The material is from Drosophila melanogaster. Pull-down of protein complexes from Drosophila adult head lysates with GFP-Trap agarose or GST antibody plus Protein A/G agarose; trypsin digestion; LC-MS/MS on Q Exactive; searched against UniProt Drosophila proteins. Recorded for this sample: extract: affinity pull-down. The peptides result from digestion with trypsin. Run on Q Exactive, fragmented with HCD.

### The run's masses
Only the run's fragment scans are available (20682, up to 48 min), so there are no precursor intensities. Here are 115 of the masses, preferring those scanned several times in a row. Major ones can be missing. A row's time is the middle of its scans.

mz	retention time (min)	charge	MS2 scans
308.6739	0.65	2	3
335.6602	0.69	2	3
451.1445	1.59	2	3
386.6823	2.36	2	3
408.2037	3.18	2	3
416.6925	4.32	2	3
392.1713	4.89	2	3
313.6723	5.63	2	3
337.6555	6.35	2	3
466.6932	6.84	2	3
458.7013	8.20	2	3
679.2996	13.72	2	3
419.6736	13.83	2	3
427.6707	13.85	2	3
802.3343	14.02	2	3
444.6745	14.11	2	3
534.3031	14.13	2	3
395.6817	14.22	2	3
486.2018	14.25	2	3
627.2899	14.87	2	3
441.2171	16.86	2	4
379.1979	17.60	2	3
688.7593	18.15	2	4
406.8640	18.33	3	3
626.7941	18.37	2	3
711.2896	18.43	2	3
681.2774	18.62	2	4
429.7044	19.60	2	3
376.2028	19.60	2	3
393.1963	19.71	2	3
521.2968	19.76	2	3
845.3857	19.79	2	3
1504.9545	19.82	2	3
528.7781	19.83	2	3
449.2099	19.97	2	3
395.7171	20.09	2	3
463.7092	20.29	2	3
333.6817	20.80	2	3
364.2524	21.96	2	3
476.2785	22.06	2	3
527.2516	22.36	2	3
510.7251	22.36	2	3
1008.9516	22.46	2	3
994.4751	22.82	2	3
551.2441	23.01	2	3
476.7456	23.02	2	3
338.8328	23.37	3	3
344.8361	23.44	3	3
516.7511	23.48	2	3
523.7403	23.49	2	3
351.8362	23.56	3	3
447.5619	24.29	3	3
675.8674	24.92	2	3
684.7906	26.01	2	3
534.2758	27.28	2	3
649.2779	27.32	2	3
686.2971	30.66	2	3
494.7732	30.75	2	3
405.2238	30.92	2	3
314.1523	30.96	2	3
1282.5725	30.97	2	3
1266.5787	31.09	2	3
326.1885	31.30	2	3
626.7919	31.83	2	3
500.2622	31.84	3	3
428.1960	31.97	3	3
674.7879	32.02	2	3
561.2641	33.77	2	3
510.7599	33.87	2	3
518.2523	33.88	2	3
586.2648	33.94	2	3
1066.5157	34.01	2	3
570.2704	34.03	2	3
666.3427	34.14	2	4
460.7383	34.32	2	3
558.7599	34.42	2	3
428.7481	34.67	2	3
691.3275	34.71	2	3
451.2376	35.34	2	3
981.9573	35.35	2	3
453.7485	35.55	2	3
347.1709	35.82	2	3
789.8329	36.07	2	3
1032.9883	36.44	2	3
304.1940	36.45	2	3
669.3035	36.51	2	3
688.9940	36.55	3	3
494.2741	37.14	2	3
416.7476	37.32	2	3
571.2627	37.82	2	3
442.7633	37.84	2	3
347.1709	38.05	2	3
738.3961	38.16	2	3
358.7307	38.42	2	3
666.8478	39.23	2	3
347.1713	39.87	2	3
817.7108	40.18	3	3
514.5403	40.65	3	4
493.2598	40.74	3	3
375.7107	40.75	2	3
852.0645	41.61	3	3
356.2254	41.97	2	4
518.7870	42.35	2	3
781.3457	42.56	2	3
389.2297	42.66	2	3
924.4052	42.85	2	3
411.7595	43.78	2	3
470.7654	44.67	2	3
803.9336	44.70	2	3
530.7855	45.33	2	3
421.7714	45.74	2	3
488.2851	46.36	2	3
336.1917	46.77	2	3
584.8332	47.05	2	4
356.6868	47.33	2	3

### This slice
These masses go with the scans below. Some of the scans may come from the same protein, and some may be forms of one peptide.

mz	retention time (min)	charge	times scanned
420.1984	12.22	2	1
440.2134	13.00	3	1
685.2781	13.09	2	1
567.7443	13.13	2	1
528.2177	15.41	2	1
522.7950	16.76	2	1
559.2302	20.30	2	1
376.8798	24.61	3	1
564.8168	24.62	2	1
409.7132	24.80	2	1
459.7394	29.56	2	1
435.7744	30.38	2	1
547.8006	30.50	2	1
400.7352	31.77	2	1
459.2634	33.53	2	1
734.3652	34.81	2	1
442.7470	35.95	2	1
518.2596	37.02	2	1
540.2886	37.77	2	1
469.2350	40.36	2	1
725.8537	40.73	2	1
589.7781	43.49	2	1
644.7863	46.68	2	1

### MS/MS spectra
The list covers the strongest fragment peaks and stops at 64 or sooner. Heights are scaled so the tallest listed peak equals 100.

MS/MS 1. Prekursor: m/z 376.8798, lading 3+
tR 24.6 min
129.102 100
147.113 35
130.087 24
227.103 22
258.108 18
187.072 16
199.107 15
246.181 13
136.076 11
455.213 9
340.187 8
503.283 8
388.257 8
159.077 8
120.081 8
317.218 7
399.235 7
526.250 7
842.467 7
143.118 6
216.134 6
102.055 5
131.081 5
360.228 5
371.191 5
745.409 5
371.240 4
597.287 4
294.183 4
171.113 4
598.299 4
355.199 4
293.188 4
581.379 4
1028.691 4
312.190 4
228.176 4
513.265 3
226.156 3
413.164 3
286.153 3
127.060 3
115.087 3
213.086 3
Peak assignments: y1 +K = 147.113, y2 +V = 246.181, y3 +A = 317.218, y4 +A = 388.257, y5 +D = 503.283, y7 +EI = 745.409, y8 +P = 842.467, b2 +AS = 159.077, b5 +KPE = 513.265, b7^2 +ID = 371.191, y1-H2O = 129.102, y1-NH3 = 130.087, a2 = 131.081, int(DAA) = 258.108, int(PEI) = 340.187, int(KPE) = 355.199, int(PEID) = 455.213, int(PEIDA) = 526.250, int(PEIDAA) = 597.287, immonium E = 102.055
Ranked matches:
  ASKPEIDAAVK | 0.99

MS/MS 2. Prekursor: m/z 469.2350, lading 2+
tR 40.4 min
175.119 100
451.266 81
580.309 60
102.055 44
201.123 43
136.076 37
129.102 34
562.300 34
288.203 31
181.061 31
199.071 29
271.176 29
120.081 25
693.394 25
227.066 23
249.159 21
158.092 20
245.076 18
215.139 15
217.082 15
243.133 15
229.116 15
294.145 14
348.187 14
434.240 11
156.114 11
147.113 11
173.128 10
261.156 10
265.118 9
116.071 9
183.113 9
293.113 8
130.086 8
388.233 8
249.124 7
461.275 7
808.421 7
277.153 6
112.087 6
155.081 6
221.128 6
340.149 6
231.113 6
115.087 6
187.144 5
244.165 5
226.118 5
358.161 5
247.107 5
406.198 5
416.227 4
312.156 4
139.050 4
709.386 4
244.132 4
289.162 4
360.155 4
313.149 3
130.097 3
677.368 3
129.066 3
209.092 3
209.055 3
Peak assignments: y1 +R = 175.119, y2 +L = 288.203, y3 +Y = 451.266, y4 +E = 580.309, y5 +L = 693.394, y6 +D = 808.421, b2 +ED = 245.076, b3 +L = 358.161, y1-NH3 = 158.092, y2-NH3 = 271.176, y3-NH3 = 434.240, y4-H2O = 562.300, b2-H2O = 227.066, b3-H2O = 340.149, a1 = 102.055, a2 = 217.082, int(DL-CO) = 201.123, int(LE-CO) = 215.139, int(DL) = 229.116, int(LE) = 243.133, int(YL-CO) = 249.159, int(EY-CO) = 265.118, int(YL) = 277.153, int(EY) = 293.113, int(LEY) = 406.198, immonium R-NH3 = 112.087, immonium Y = 136.076
Ranked matches:
  EDLEYLR | 0.99

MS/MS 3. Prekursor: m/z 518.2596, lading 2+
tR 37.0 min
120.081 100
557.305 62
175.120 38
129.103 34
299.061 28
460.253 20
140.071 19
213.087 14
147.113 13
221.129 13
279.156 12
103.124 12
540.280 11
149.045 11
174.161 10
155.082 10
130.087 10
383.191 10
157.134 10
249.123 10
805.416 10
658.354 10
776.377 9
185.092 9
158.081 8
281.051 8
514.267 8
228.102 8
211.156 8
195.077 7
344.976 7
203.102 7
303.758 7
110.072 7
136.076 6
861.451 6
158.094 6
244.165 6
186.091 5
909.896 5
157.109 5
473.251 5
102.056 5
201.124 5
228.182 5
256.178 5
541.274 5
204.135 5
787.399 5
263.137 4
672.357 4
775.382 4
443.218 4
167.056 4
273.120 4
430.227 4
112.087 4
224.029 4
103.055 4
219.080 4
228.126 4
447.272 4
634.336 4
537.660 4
Peak assignments: y1 +R = 175.120, y4 +GLD = 460.253, y5 +P = 557.305, y5^2 = 279.156, y6 +T = 658.354, y7 +F = 805.416, y1-H2O = 157.109, y1-NH3 = 158.094, y2-NH3 = 273.120, y5-NH3 = 540.280, b2-H2O = 213.087, a1 = 102.056, a2 = 203.102, int(PG) = 155.082, int(TF-CO) = 221.129, int(TF) = 249.123, int(PGLD) = 383.191, immonium R-NH3 = 112.087, immonium F = 120.081
Ranked matches:
  ETFTPGLDR | 0.90

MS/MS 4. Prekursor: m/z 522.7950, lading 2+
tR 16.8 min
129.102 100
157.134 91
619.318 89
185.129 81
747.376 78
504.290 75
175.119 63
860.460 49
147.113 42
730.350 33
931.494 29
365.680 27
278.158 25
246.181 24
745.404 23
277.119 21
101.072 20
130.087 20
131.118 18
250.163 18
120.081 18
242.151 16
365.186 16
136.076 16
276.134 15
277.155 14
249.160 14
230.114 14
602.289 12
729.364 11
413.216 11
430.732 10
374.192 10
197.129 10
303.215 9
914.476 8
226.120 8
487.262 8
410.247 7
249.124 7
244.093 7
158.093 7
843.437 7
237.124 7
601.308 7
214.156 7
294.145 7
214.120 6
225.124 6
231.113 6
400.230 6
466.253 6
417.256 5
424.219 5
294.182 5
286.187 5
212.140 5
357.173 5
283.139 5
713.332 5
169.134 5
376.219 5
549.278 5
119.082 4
Peak assignments: y1 +R = 175.119, y2 +K = 303.215, y3 +N = 417.256, y4 +S = 504.290, y5 +D = 619.318, y6 +Q = 747.376, y6^2 = 374.192, y7 +L = 860.460, y7^2 = 430.732, y8 +A = 931.494, y8^2 = 466.253, b2 +IA = 185.129, y1-NH3 = 158.093, y2-NH3 = 286.187, y3-NH3 = 400.230, y4-NH3 = 487.262, y5-H2O = 601.308, y5-NH3 = 602.289, y6-H2O = 729.364, y6-NH3 = 730.350, y6-H2O^2 = 365.186, y6-NH3^2 = 365.680, y7-NH3 = 843.437, y8-NH3 = 914.476, a2 = 157.134, int(LQ-CO) = 214.156, int(LQ) = 242.151, int(QD) = 244.093, immonium Q = 101.072
Ranked matches:
  IALQDSNKR | 0.99

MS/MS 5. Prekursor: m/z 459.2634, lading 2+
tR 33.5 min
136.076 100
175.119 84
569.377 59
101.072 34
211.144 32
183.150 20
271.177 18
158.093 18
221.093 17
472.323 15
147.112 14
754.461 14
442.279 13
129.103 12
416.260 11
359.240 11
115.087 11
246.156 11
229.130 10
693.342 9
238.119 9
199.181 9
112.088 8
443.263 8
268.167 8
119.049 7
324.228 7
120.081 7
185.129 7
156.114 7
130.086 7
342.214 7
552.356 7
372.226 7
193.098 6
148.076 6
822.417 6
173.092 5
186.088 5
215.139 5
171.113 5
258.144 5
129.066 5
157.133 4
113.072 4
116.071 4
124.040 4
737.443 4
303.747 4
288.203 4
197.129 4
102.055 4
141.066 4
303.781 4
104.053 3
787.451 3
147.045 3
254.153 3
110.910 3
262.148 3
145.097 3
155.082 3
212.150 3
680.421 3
Peak assignments: y1 +R = 175.119, y2 +A = 246.156, y3 +I = 359.240, y4 +L = 472.323, y5 +P = 569.377, y7 +GQ = 754.461, b2 +YG = 221.093, y1-NH3 = 158.093, y2-NH3 = 229.130, y3-NH3 = 342.214, y5-NH3 = 552.356, a2 = 193.098, int(IA-CO) = 157.133, int(PL-CO) = 183.150, int(IA) = 185.129, int(GQ) = 186.088, int(PL) = 211.144, int(PLI) = 324.228, immonium Q = 101.072, immonium R-NH3 = 112.088, immonium Y = 136.076
Ranked matches:
  YGQPLIAR | 0.99

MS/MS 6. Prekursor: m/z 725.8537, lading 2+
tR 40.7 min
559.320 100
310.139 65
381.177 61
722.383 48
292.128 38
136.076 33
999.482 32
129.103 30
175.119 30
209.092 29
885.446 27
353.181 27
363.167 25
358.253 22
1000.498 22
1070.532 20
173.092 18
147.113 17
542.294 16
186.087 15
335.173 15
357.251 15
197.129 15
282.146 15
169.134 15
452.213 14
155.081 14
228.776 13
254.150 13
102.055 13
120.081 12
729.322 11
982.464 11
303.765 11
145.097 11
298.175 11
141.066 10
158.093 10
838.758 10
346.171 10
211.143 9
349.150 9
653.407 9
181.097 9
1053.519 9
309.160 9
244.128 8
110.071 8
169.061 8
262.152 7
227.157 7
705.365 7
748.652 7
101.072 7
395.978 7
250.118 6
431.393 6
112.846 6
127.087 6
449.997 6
Peak assignments: y1 +R = 175.119, y2 +S = 262.152, y5 +PVT = 559.320, y6 +Y = 722.383, y7 +Y = 885.446, y8 +N = 999.482, y9 +A = 1070.532, b2 +(-17.03)-QP = 209.092, b3 +T = 310.139, b4 +A = 381.177, b5 +A = 452.213, b7 +NY = 729.322, y1-NH3 = 158.093, y3-NH3 = 346.171, y5-NH3 = 542.294, y6-NH3 = 705.365, y6-NH3^2 = 353.181, y8-NH3 = 982.464, b3-H2O = 292.128, b4-H2O = 363.167, a2 = 181.097, a3 = 282.146, int(TA-CO) = 145.097, int(TA-H2O) = 155.081, int(PV-CO) = 169.134, int(TA) = 173.092, int(AN) = 186.087, int(PV) = 197.129, int(TAA) = 244.128, int(PVT) = 298.175, int(ANY) = 349.150, immonium Q = 101.072, immonium Y = 136.076
Ranked matches:
  (-17.03)-QPTAANYYPVTSR | 0.99

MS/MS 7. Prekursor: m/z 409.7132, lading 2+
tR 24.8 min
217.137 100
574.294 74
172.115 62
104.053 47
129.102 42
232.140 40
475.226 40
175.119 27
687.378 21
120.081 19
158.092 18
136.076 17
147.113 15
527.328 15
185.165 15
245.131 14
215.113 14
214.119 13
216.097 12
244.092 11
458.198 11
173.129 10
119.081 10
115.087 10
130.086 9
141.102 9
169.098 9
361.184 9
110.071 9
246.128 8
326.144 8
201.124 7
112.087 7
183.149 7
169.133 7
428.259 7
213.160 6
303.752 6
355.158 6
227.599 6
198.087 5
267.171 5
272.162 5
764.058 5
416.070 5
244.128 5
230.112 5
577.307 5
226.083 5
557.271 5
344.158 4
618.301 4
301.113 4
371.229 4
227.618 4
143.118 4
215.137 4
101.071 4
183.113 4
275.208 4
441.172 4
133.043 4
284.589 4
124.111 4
Peak assignments: y1 +R = 175.119, y2 +G = 232.140, y3 +E = 361.184, y4 +N = 475.226, y5 +V = 574.294, y6 +L = 687.378, b2 +ML = 245.131, y1-NH3 = 158.092, y2-NH3 = 215.113, y3-NH3 = 344.158, y4-NH3 = 458.198, y5-NH3 = 557.271, a2 = 217.137, int(LV-CO) = 185.165, int(LV) = 213.160, int(VN) = 214.119, int(NE-CO) = 216.097, int(NE-H2O) = 226.083, int(NE) = 244.092, int(NEG) = 301.113, immonium M = 104.053, immonium R-NH3 = 112.087
Ranked matches:
  MLVNEGR | 0.99

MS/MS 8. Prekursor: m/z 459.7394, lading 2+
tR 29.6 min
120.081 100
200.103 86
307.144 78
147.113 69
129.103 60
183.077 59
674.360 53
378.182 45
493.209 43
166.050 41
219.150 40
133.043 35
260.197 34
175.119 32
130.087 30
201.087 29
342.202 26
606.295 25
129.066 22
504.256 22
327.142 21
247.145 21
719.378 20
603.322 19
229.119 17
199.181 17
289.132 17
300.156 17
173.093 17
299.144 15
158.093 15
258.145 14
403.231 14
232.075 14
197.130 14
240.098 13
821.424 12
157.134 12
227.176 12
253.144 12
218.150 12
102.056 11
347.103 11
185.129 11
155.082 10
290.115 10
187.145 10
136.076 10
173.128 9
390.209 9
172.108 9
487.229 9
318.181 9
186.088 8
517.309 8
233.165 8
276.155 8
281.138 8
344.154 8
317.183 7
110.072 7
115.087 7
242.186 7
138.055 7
Peak assignments: y1 +K = 147.113, y2 +C(+57.02) = 307.144, y3 +A = 378.182, y4 +D = 493.209, y5 +L = 606.295, y6 +L = 719.378, b2 +AQ = 200.103, y1-H2O = 129.103, y1-NH3 = 130.087, y2-H2O = 289.132, y2-NH3 = 290.115, b2-NH3 = 183.077, a2 = 172.108, int(LDA) = 300.156, int(LLD) = 342.202, int(DAC(+57.02)) = 347.103, immonium C(cam) = 133.043
Ranked matches:
  AQLLDAC(+57.02)K | 0.99

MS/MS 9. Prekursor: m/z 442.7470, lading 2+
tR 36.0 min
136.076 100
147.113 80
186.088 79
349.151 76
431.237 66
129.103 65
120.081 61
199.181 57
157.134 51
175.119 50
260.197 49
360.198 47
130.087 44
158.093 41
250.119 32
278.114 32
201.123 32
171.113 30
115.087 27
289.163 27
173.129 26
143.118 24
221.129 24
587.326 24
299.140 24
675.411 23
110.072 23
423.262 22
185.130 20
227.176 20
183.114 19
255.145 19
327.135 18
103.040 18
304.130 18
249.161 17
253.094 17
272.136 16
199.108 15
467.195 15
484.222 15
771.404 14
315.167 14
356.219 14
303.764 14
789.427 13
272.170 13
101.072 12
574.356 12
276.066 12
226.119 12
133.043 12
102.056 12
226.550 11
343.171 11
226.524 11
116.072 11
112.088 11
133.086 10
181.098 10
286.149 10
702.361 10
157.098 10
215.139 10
Peak assignments: y1 +K = 147.113, y2 +I = 260.197, y3 +Y = 423.262, y6 +ANY = 771.404, b2 +IA = 185.130, y1-H2O = 129.103, y1-NH3 = 130.087, a2 = 157.134, int(ANY) = 349.151, immonium Y = 136.076
Ranked matches:
  IANYYIK | 0.95

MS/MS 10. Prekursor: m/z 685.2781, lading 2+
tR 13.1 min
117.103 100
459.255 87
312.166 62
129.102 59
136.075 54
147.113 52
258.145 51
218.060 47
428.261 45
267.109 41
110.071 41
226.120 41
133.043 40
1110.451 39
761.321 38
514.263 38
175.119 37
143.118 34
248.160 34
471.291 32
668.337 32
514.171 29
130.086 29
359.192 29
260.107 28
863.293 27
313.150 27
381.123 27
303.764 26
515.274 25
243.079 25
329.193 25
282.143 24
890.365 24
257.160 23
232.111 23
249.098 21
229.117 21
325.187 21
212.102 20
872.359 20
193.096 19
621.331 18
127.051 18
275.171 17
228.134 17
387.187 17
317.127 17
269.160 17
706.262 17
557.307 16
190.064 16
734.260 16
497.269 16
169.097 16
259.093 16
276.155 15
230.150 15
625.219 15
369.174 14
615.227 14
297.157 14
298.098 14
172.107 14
Peak assignments: y1 +K = 147.113, y2 +T = 248.160, y4 +HE = 514.263, y6 +SC(+57.02) = 761.321, y7 +E = 890.365, y9 +GY = 1110.451, b2 +VC(+57.02) = 260.107, b3 +G = 317.127, y1-H2O = 129.102, y1-NH3 = 130.086, y2-H2O = 230.150, y3-H2O = 359.192, y7-H2O = 872.359, a2 = 232.111, int(C(+57.02)GY) = 381.123, int(ESC(+57.02)H) = 514.171, immonium H = 110.071, immonium C(cam) = 133.043, immonium Y = 136.075
Ranked matches:
  VC(+57.02)GYESC(+57.02)HETK | 0.99

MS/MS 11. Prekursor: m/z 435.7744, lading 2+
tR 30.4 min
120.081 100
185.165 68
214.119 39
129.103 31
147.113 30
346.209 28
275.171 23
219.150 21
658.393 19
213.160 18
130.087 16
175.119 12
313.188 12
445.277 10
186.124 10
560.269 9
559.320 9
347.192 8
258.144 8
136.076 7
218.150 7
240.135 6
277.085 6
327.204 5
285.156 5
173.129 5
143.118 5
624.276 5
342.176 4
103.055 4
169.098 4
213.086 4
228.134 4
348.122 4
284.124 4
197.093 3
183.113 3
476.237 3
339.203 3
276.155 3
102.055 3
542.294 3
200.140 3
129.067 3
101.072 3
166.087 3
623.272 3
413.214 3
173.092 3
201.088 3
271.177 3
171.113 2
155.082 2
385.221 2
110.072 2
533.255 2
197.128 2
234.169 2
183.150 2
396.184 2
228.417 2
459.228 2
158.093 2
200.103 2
Peak assignments: y1 +K = 147.113, y2 +A = 218.150, y3 +G = 275.171, y4 +A = 346.209, y5 +V = 445.277, y6 +N = 559.320, y7 +V = 658.393, b2 +VI = 213.160, y1-H2O = 129.103, y1-NH3 = 130.087, y2-H2O = 200.140, y3-NH3 = 258.144, y6-NH3 = 542.294, a2 = 185.165, int(AGA) = 200.103, int(VAG) = 228.134, int(NVA) = 285.156, int(VNV) = 313.188, int(IVN) = 327.204, int(NVAG) = 342.176
Ranked matches:
  VIVNVAGAK | 0.99

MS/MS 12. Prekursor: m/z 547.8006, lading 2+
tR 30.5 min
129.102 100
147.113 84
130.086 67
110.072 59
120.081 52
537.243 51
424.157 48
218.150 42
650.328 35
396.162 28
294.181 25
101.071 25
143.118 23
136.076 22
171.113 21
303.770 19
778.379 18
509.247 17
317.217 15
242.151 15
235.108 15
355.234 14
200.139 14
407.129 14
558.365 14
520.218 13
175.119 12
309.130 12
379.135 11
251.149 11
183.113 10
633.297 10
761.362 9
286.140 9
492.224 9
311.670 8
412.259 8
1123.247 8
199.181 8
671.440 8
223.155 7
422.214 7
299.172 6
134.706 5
Peak assignments: y1 +K = 147.113, y2 +A = 218.150, y3 +V = 317.217, y5 +LQ = 558.365, y6 +I = 671.440, b4 = 424.157, b5 +I = 537.243, b6 +L = 650.328, b7 +Q = 778.379, y1-H2O = 129.102, y1-NH3 = 130.086, y2-H2O = 200.139, b4-NH3 = 407.129, b5-NH3 = 520.218, b6-NH3 = 633.297, b7-NH3 = 761.362, a4 = 396.162, a5 = 509.247, int(VA-CO) = 143.118, int(VA) = 171.113, int(HI-CO) = 223.155, int(LQ) = 242.151, int(HI) = 251.149, int(QVA) = 299.172, int(GNH) = 309.130, int(ILQ) = 355.234, int(GNHI) = 422.214, immonium Q = 101.071, immonium H = 110.072
Ranked matches:
  DGNHILQVAK | 0.99

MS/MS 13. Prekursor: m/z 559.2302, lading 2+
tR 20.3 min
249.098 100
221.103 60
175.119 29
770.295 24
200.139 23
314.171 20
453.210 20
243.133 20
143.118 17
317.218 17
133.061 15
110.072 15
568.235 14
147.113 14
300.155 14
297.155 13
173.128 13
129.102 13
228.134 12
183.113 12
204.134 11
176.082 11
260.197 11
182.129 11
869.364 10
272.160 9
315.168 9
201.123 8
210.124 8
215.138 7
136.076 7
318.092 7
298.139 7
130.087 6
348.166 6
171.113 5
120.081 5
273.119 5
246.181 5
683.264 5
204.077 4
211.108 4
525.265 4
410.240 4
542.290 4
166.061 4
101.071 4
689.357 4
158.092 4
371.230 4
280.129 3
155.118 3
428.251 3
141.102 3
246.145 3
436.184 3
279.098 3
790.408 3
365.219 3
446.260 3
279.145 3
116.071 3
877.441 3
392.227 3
Peak assignments: y1 +R = 175.119, y3 +YD = 453.210, y4 +D = 568.235, y5 +D = 683.264, y6 +S = 770.295, y7 +V = 869.364, b2 +(-17.03)-QH = 249.098, b3 +V = 348.166, y1-NH3 = 158.092, y2-NH3 = 273.119, y3-NH3 = 436.184, a2 = 221.103, int(DY) = 279.098, int(SDD) = 318.092, immonium Q = 101.071, immonium H = 110.072, immonium Y = 136.076
Ranked matches:
  (-17.03)-QHVSDDYDR | 0.99

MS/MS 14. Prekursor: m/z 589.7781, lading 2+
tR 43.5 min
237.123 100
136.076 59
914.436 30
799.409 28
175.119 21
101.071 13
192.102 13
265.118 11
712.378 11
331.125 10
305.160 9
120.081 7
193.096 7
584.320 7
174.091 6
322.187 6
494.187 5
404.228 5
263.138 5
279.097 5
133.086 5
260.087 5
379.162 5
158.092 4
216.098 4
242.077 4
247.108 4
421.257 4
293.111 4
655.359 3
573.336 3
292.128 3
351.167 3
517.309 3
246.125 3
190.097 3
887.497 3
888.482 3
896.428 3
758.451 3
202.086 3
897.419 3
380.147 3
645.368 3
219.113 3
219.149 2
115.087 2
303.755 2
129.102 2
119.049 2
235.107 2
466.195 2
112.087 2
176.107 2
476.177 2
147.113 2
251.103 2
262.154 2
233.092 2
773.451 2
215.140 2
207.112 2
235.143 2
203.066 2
Peak assignments: y1 +R = 175.119, y2 +F = 322.187, y3 +V = 421.257, y4 +Y = 584.320, y5 +A = 655.359, y6 +G = 712.378, y7 +S = 799.409, y8 +D = 914.436, b2 +TY = 265.118, b3 +D = 380.147, y1-NH3 = 158.092, y2-NH3 = 305.160, y3-NH3 = 404.228, y8-H2O = 896.428, b2-H2O = 247.108, a2 = 237.123, int(DS) = 203.066, int(AY-CO) = 207.112, int(SGA) = 216.098, int(AY) = 235.107, int(YV-CO) = 235.143, int(DSG-H2O) = 242.077, int(YD-CO) = 251.103, int(DSG) = 260.087, int(YV) = 263.138, int(YD) = 279.097, int(GAY) = 292.128, int(DSGA) = 331.125, int(SGAY) = 379.162, immonium R-NH3 = 112.087, immonium F = 120.081, immonium Y = 136.076
Ranked matches:
  TYDSGAYVFR | 0.99
Looks chimeric with: YEELQITAGR (2+, m/z 590.30): b2 = 293.111, y5 = 517.309, y6 = 645.368, y7 = 758.451, y8 = 887.497

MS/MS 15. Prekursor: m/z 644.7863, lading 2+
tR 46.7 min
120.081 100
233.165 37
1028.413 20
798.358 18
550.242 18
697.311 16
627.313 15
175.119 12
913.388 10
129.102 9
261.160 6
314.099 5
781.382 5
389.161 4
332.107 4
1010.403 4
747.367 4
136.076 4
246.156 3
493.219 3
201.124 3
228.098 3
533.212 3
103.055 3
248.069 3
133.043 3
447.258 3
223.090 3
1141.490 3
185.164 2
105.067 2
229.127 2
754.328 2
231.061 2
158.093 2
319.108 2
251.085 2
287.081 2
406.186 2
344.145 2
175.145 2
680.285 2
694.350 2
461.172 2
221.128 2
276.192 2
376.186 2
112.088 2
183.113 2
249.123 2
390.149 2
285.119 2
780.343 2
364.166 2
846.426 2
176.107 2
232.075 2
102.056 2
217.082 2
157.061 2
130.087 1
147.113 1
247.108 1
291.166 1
Peak assignments: y1 +R = 175.119, y2 +A = 246.156, y3 +C(+57.02) = 406.186, y4 +S = 493.219, y5 +G = 550.242, y6 +F = 697.311, y7 +T = 798.358, y8 +D = 913.388, y9 +D = 1028.413, y10 +L = 1141.490, b2 +FL = 261.160, b3 +D = 376.186, y1-NH3 = 158.093, y2-NH3 = 229.127, y3-NH3 = 389.161, y5-NH3 = 533.212, y6-NH3 = 680.285, y7-H2O = 780.343, y9-H2O = 1010.403, a2 = 233.165, int(DT) = 217.082, int(TF-CO) = 221.128, int(DD) = 231.061, int(C(+57.02)A) = 232.075, int(SC(+57.02)) = 248.069, int(TF) = 249.123, int(DDT-H2O) = 314.099, int(SC(+57.02)A) = 319.108, int(DDT) = 332.107, int(LDD) = 344.145, immonium R-NH3 = 112.088, immonium F = 120.081, immonium C(cam) = 133.043
Ranked matches:
  FLDDTFGSC(+57.02)AR | 0.99

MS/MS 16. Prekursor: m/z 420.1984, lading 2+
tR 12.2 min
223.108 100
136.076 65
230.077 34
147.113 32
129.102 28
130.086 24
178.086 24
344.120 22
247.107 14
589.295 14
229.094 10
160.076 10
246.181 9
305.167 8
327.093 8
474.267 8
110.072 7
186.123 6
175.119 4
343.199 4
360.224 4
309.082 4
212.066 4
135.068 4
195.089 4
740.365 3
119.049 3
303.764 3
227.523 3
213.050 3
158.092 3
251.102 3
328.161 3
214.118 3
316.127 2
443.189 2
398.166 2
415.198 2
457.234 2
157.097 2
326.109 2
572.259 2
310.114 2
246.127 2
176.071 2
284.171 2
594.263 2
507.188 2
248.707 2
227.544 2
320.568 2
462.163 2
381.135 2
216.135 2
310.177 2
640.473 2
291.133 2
Peak assignments: y1 +K = 147.113, y2 +V = 246.181, y3 +N = 360.224, y4 +N = 474.267, y5 +D = 589.295, b2 +SY = 251.102, y1-H2O = 129.102, y1-NH3 = 130.086, y3-NH3 = 343.199, b4-H2O = 462.163, a2 = 223.108, int(NV-CO) = 186.123, int(NV) = 214.118, int(NN) = 229.094, int(DN) = 230.077, int(NNV) = 328.161, int(DNN) = 344.120, int(DNNV) = 443.189, immonium Y = 136.076
Ranked matches:
  SYDNNVK | 0.99

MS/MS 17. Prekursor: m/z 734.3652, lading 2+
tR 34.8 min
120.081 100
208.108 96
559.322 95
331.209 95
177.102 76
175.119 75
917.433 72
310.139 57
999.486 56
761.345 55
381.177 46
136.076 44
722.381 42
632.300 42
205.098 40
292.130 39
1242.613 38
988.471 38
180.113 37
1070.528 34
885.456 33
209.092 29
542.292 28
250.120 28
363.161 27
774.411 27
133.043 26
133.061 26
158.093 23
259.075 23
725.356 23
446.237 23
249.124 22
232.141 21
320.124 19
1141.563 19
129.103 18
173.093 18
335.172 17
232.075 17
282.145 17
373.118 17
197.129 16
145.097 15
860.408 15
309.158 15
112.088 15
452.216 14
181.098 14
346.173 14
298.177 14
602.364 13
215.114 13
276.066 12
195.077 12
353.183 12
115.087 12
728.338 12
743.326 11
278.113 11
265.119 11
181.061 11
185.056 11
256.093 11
Against scan 6, the neutral mass is about 17.02 Da heavier. Recurring here: that scan's y1, y5, y6, y7, y8 and y9.
Peak assignments: y1 +R = 175.119, y5 = 559.322, y6 +Y = 722.381, y7 +Y = 885.456, y8 +N = 999.486, y9 +A = 1070.528, y10 +A = 1141.563, y11 +T = 1242.613, y1-NH3 = 158.093, y3-NH3 = 346.173, y5-NH3 = 542.292, y6-NH3^2 = 353.183, b2-H2O = 208.108, b2-NH3 = 209.092, b3-H2O = 309.158, b3-NH3 = 310.139, b4-NH3 = 381.177, b5-NH3 = 452.216, b7-H2O = 728.338, parent-H2O^2 = 725.356, int(TA-CO) = 145.097, int(TA) = 173.093, int(PV) = 197.129, int(NY-CO) = 250.120, int(NY) = 278.113, int(PVT) = 298.177, immonium R-NH3 = 112.088, immonium Y = 136.076
Ranked matches:
  QPTAANYYPVTSR | 0.99

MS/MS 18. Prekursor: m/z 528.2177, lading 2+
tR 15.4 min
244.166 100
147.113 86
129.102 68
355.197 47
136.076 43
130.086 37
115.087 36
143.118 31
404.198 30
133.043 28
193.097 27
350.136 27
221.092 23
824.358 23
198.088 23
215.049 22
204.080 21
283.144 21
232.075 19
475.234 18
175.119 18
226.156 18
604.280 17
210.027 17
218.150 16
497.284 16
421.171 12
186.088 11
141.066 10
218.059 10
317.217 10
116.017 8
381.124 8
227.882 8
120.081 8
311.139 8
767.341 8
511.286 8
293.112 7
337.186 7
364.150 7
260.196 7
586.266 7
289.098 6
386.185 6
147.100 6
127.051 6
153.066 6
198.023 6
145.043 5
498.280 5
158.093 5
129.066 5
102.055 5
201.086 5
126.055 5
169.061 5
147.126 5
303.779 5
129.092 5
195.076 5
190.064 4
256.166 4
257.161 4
Peak assignments: y1 +K = 147.113, y2 +P = 244.166, y3 +C(+57.02) = 404.198, y4 +A = 475.234, y5 +E = 604.280, y6 +Y = 767.341, y7 +G = 824.358, b2 +AC(+57.02) = 232.075, b3 +G = 289.098, y1-H2O = 129.102, y1-NH3 = 130.086, y2-H2O = 226.156, y3-H2O = 386.185, y5-H2O = 586.266, a2 = 204.080, int(GYE) = 350.136, int(YEA) = 364.150, int(C(+57.02)GY) = 381.124, int(GYEA) = 421.171, immonium E = 102.055, immonium C(cam) = 133.043, immonium Y = 136.076
Ranked matches:
  AC(+57.02)GYEAC(+57.02)PK | 0.99

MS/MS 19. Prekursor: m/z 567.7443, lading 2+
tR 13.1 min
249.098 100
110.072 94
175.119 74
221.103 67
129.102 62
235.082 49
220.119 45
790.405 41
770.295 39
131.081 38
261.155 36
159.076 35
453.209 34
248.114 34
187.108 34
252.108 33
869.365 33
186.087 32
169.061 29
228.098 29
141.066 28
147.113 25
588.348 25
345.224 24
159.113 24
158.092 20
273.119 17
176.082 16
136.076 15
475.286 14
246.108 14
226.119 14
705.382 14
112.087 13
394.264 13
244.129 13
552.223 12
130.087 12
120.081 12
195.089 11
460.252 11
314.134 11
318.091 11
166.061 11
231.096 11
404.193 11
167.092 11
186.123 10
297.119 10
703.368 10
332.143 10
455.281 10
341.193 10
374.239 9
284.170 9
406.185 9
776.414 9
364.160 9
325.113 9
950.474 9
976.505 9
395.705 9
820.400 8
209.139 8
Compared with scan 13, this peptide measures about 17.03 Da heavier. The peaks in common include that scan's y1, y3, y6 and y7.
Peak assignments: y1 +R = 175.119, y3 +YD = 453.209, y6 +SDD = 770.295, y7 +V = 869.365, y1-NH3 = 158.092, y2-NH3 = 273.119, b2-H2O = 248.114, b2-NH3 = 249.098, int(SDD) = 318.091, immonium H = 110.072, immonium R-NH3 = 112.087, immonium Y = 136.076
Ranked matches:
  QHVSDDYDR | 0.98
Looks chimeric with: SASVSDKDVAR (2+, m/z 567.79): b2 = 159.076, b3 = 246.108, y3 = 345.224, y4 = 460.252, y5 = 588.348, y7 = 790.405, y9 = 976.505

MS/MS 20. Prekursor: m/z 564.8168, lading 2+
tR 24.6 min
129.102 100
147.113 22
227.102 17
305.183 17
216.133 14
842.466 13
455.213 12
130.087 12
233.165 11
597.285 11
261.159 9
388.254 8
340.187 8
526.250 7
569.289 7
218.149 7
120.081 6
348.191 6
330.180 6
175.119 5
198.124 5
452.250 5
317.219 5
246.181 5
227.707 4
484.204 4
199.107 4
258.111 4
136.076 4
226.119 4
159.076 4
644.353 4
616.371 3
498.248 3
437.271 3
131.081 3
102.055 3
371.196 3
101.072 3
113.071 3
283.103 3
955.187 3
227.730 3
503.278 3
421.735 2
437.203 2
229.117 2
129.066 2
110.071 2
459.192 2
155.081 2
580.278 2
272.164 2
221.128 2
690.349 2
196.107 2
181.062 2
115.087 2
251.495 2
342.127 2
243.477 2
The same neutral mass as scan 1, at another charge and at about the same time. Shared peaks include scan 1's b2, b7^2, y1, y2, y3, y4, y5 and y8.
Peak assignments: y1 +K = 147.113, y2 +V = 246.181, y3 +A = 317.219, y4 +A = 388.254, y5 +D = 503.278, y6 +I = 616.371, y8 +PE = 842.466, y8^2 = 421.735, b2 +AS = 159.076, b7^2 = 371.196, y1-H2O = 129.102, y1-NH3 = 130.087, a2 = 131.081, immonium E = 102.055
Ranked matches:
  ASKPEIDAAVK | 0.99

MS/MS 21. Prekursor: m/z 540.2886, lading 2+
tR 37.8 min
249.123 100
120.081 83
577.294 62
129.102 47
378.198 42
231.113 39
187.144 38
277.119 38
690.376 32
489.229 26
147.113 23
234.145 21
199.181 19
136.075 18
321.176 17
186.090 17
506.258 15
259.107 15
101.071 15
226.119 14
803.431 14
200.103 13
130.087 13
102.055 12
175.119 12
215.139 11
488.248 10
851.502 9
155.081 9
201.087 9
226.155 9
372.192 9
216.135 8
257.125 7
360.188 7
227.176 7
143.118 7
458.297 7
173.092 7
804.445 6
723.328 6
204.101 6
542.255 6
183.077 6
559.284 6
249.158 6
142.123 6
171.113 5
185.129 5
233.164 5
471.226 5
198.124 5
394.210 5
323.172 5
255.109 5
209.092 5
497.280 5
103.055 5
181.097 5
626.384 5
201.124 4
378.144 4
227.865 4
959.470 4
Peak assignments: y1 +K = 147.113, y2 +S = 234.145, y3 +S = 321.176, y4 +G = 378.198, y5 +Q = 506.258, y6 +A = 577.294, y7 +I = 690.376, b2 +EF = 277.119, y1-H2O = 129.102, y1-NH3 = 130.087, y2-H2O = 216.135, y4-H2O = 360.188, y5-H2O = 488.248, y5-NH3 = 489.229, y6-H2O = 559.284, b2-H2O = 259.107, b3-H2O = 372.192, a1 = 102.055, a2 = 249.123, int(IA) = 185.129, int(II-CO) = 199.181, int(AQ) = 200.103, int(II) = 227.176, int(AQG) = 257.125, immonium Q = 101.071, immonium F = 120.081
Ranked matches:
  EFIIAQGSSK | 0.99

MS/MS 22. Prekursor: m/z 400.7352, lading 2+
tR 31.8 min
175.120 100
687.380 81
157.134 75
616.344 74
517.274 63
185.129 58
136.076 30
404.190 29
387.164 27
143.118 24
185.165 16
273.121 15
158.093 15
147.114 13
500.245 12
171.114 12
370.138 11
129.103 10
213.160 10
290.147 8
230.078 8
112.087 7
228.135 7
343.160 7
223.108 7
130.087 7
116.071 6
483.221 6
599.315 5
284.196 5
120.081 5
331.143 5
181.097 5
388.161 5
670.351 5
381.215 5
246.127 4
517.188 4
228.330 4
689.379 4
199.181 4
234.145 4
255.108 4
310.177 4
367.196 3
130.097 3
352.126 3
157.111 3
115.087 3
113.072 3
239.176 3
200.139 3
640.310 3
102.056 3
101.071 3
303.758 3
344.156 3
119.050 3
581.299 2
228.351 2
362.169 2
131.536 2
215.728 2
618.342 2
Peak assignments: y1 +R = 175.120, y2 +D = 290.147, y3 +N = 404.190, y4 +L = 517.274, y5 +V = 616.344, y6 +A = 687.380, b2 +IA = 185.129, b3 +V = 284.196, y1-H2O = 157.111, y1-NH3 = 158.093, y2-NH3 = 273.121, y3-NH3 = 387.164, y4-NH3 = 500.245, y5-NH3 = 599.315, y6-NH3 = 670.351, a2 = 157.134, int(AV-CO) = 143.118, int(AV) = 171.114, int(VL-CO) = 185.165, int(LN-CO) = 200.139, int(VL) = 213.160, int(LN) = 228.135, int(ND) = 230.078, int(LND) = 343.160, immonium R-NH3 = 112.087
Ranked matches:
  IAVLNDR | 0.99

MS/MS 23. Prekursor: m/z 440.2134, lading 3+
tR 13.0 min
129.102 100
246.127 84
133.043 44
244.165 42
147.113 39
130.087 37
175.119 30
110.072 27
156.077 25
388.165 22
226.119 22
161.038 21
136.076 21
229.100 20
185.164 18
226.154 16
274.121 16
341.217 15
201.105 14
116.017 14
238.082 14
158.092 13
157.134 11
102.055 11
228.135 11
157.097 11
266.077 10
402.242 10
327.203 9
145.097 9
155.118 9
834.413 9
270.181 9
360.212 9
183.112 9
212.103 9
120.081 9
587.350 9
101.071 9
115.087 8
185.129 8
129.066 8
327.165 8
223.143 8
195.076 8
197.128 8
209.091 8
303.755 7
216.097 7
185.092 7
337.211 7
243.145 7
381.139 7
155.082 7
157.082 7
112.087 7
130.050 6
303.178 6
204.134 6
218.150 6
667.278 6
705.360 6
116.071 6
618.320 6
Peak assignments: y1 +K = 147.113, y2 +P = 244.165, y5 +TNK = 587.350, y7 +SC(+57.02) = 834.413, b2 +C(+57.02)I = 274.121, b3 +N = 388.165, y1-H2O = 129.102, y1-NH3 = 130.087, y2-H2O = 226.154, a1 = 133.043, a2 = 246.127
Ranked matches:
  C(+57.02)INPSC(+57.02)TNKPK | 0.99

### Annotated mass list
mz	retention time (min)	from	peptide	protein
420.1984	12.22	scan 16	SYDNNVK	Alpha-mannosidase (T2GG67)
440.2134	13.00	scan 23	C(+57.02)INPSC(+57.02)TNKPK	GluProRS
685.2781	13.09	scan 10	VC(+57.02)GYESC(+57.02)HETK	a variant or close relative of Alpha-mannosidase (T2GG67)
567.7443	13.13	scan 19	QHVSDDYDR	Alpha-mannosidase (T2GG67)
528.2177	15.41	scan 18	AC(+57.02)GYEAC(+57.02)PK	Alpha-mannosidase (T2GG67)
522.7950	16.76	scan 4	IALQDSNKR	a variant or close relative of Alpha-mannosidase (T2GG67)
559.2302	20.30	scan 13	(-17.03)-QHVSDDYDR	Alpha-mannosidase (T2GG67)
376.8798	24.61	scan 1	ASKPEIDAAVK	GluProRS
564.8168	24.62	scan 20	ASKPEIDAAVK	GluProRS
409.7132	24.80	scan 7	MLVNEGR	a variant or close relative of Alpha-mannosidase (T2GG67)
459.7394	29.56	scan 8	AQLLDAC(+57.02)K	GluProRS
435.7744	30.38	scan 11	VIVNVAGAK	GluProRS
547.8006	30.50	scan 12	DGNHILQVAK	Alpha-mannosidase (T2GG67)
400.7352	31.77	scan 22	IAVLNDR	Alpha-mannosidase (T2GG67)
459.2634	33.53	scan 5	YGQPLIAR	a variant or close relative of Alpha-mannosidase (T2GG67)
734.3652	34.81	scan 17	QPTAANYYPVTSR	Alpha-mannosidase (T2GG67)
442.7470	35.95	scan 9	IANYYIK	Alpha-mannosidase (T2GG67)
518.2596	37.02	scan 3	ETFTPGLDR	Alpha-mannosidase (T2GG67)
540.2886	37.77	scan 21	EFIIAQGSSK	GluProRS
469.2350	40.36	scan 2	EDLEYLR	Alpha-mannosidase (T2GG67)
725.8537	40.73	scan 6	(-17.03)-QPTAANYYPVTSR	Alpha-mannosidase (T2GG67)
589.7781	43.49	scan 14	TYDSGAYVFR	Alpha-mannosidase (T2GG67)
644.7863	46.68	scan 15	FLDDTFGSC(+57.02)AR	Alpha-mannosidase (T2GG67)

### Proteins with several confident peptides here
- Scans 1, 8, 11, 20, 21 and 23: 5 peptides of Bifunctional glutamate/proline--tRNA ligase (GluProRS, P28668). These scans cover residues 479-488, 522-530, 839-849, 1521-1528 and 1695-1705 of its 1714 residues.
- Scans 2, 3, 4, 5, 6, 7, 9, 10, 12, 13, 14, 15, 16, 17, 18, 19 and 22: 15 peptides of Alpha-mannosidase (CG9468-RA, T2GG67) or of its close relatives.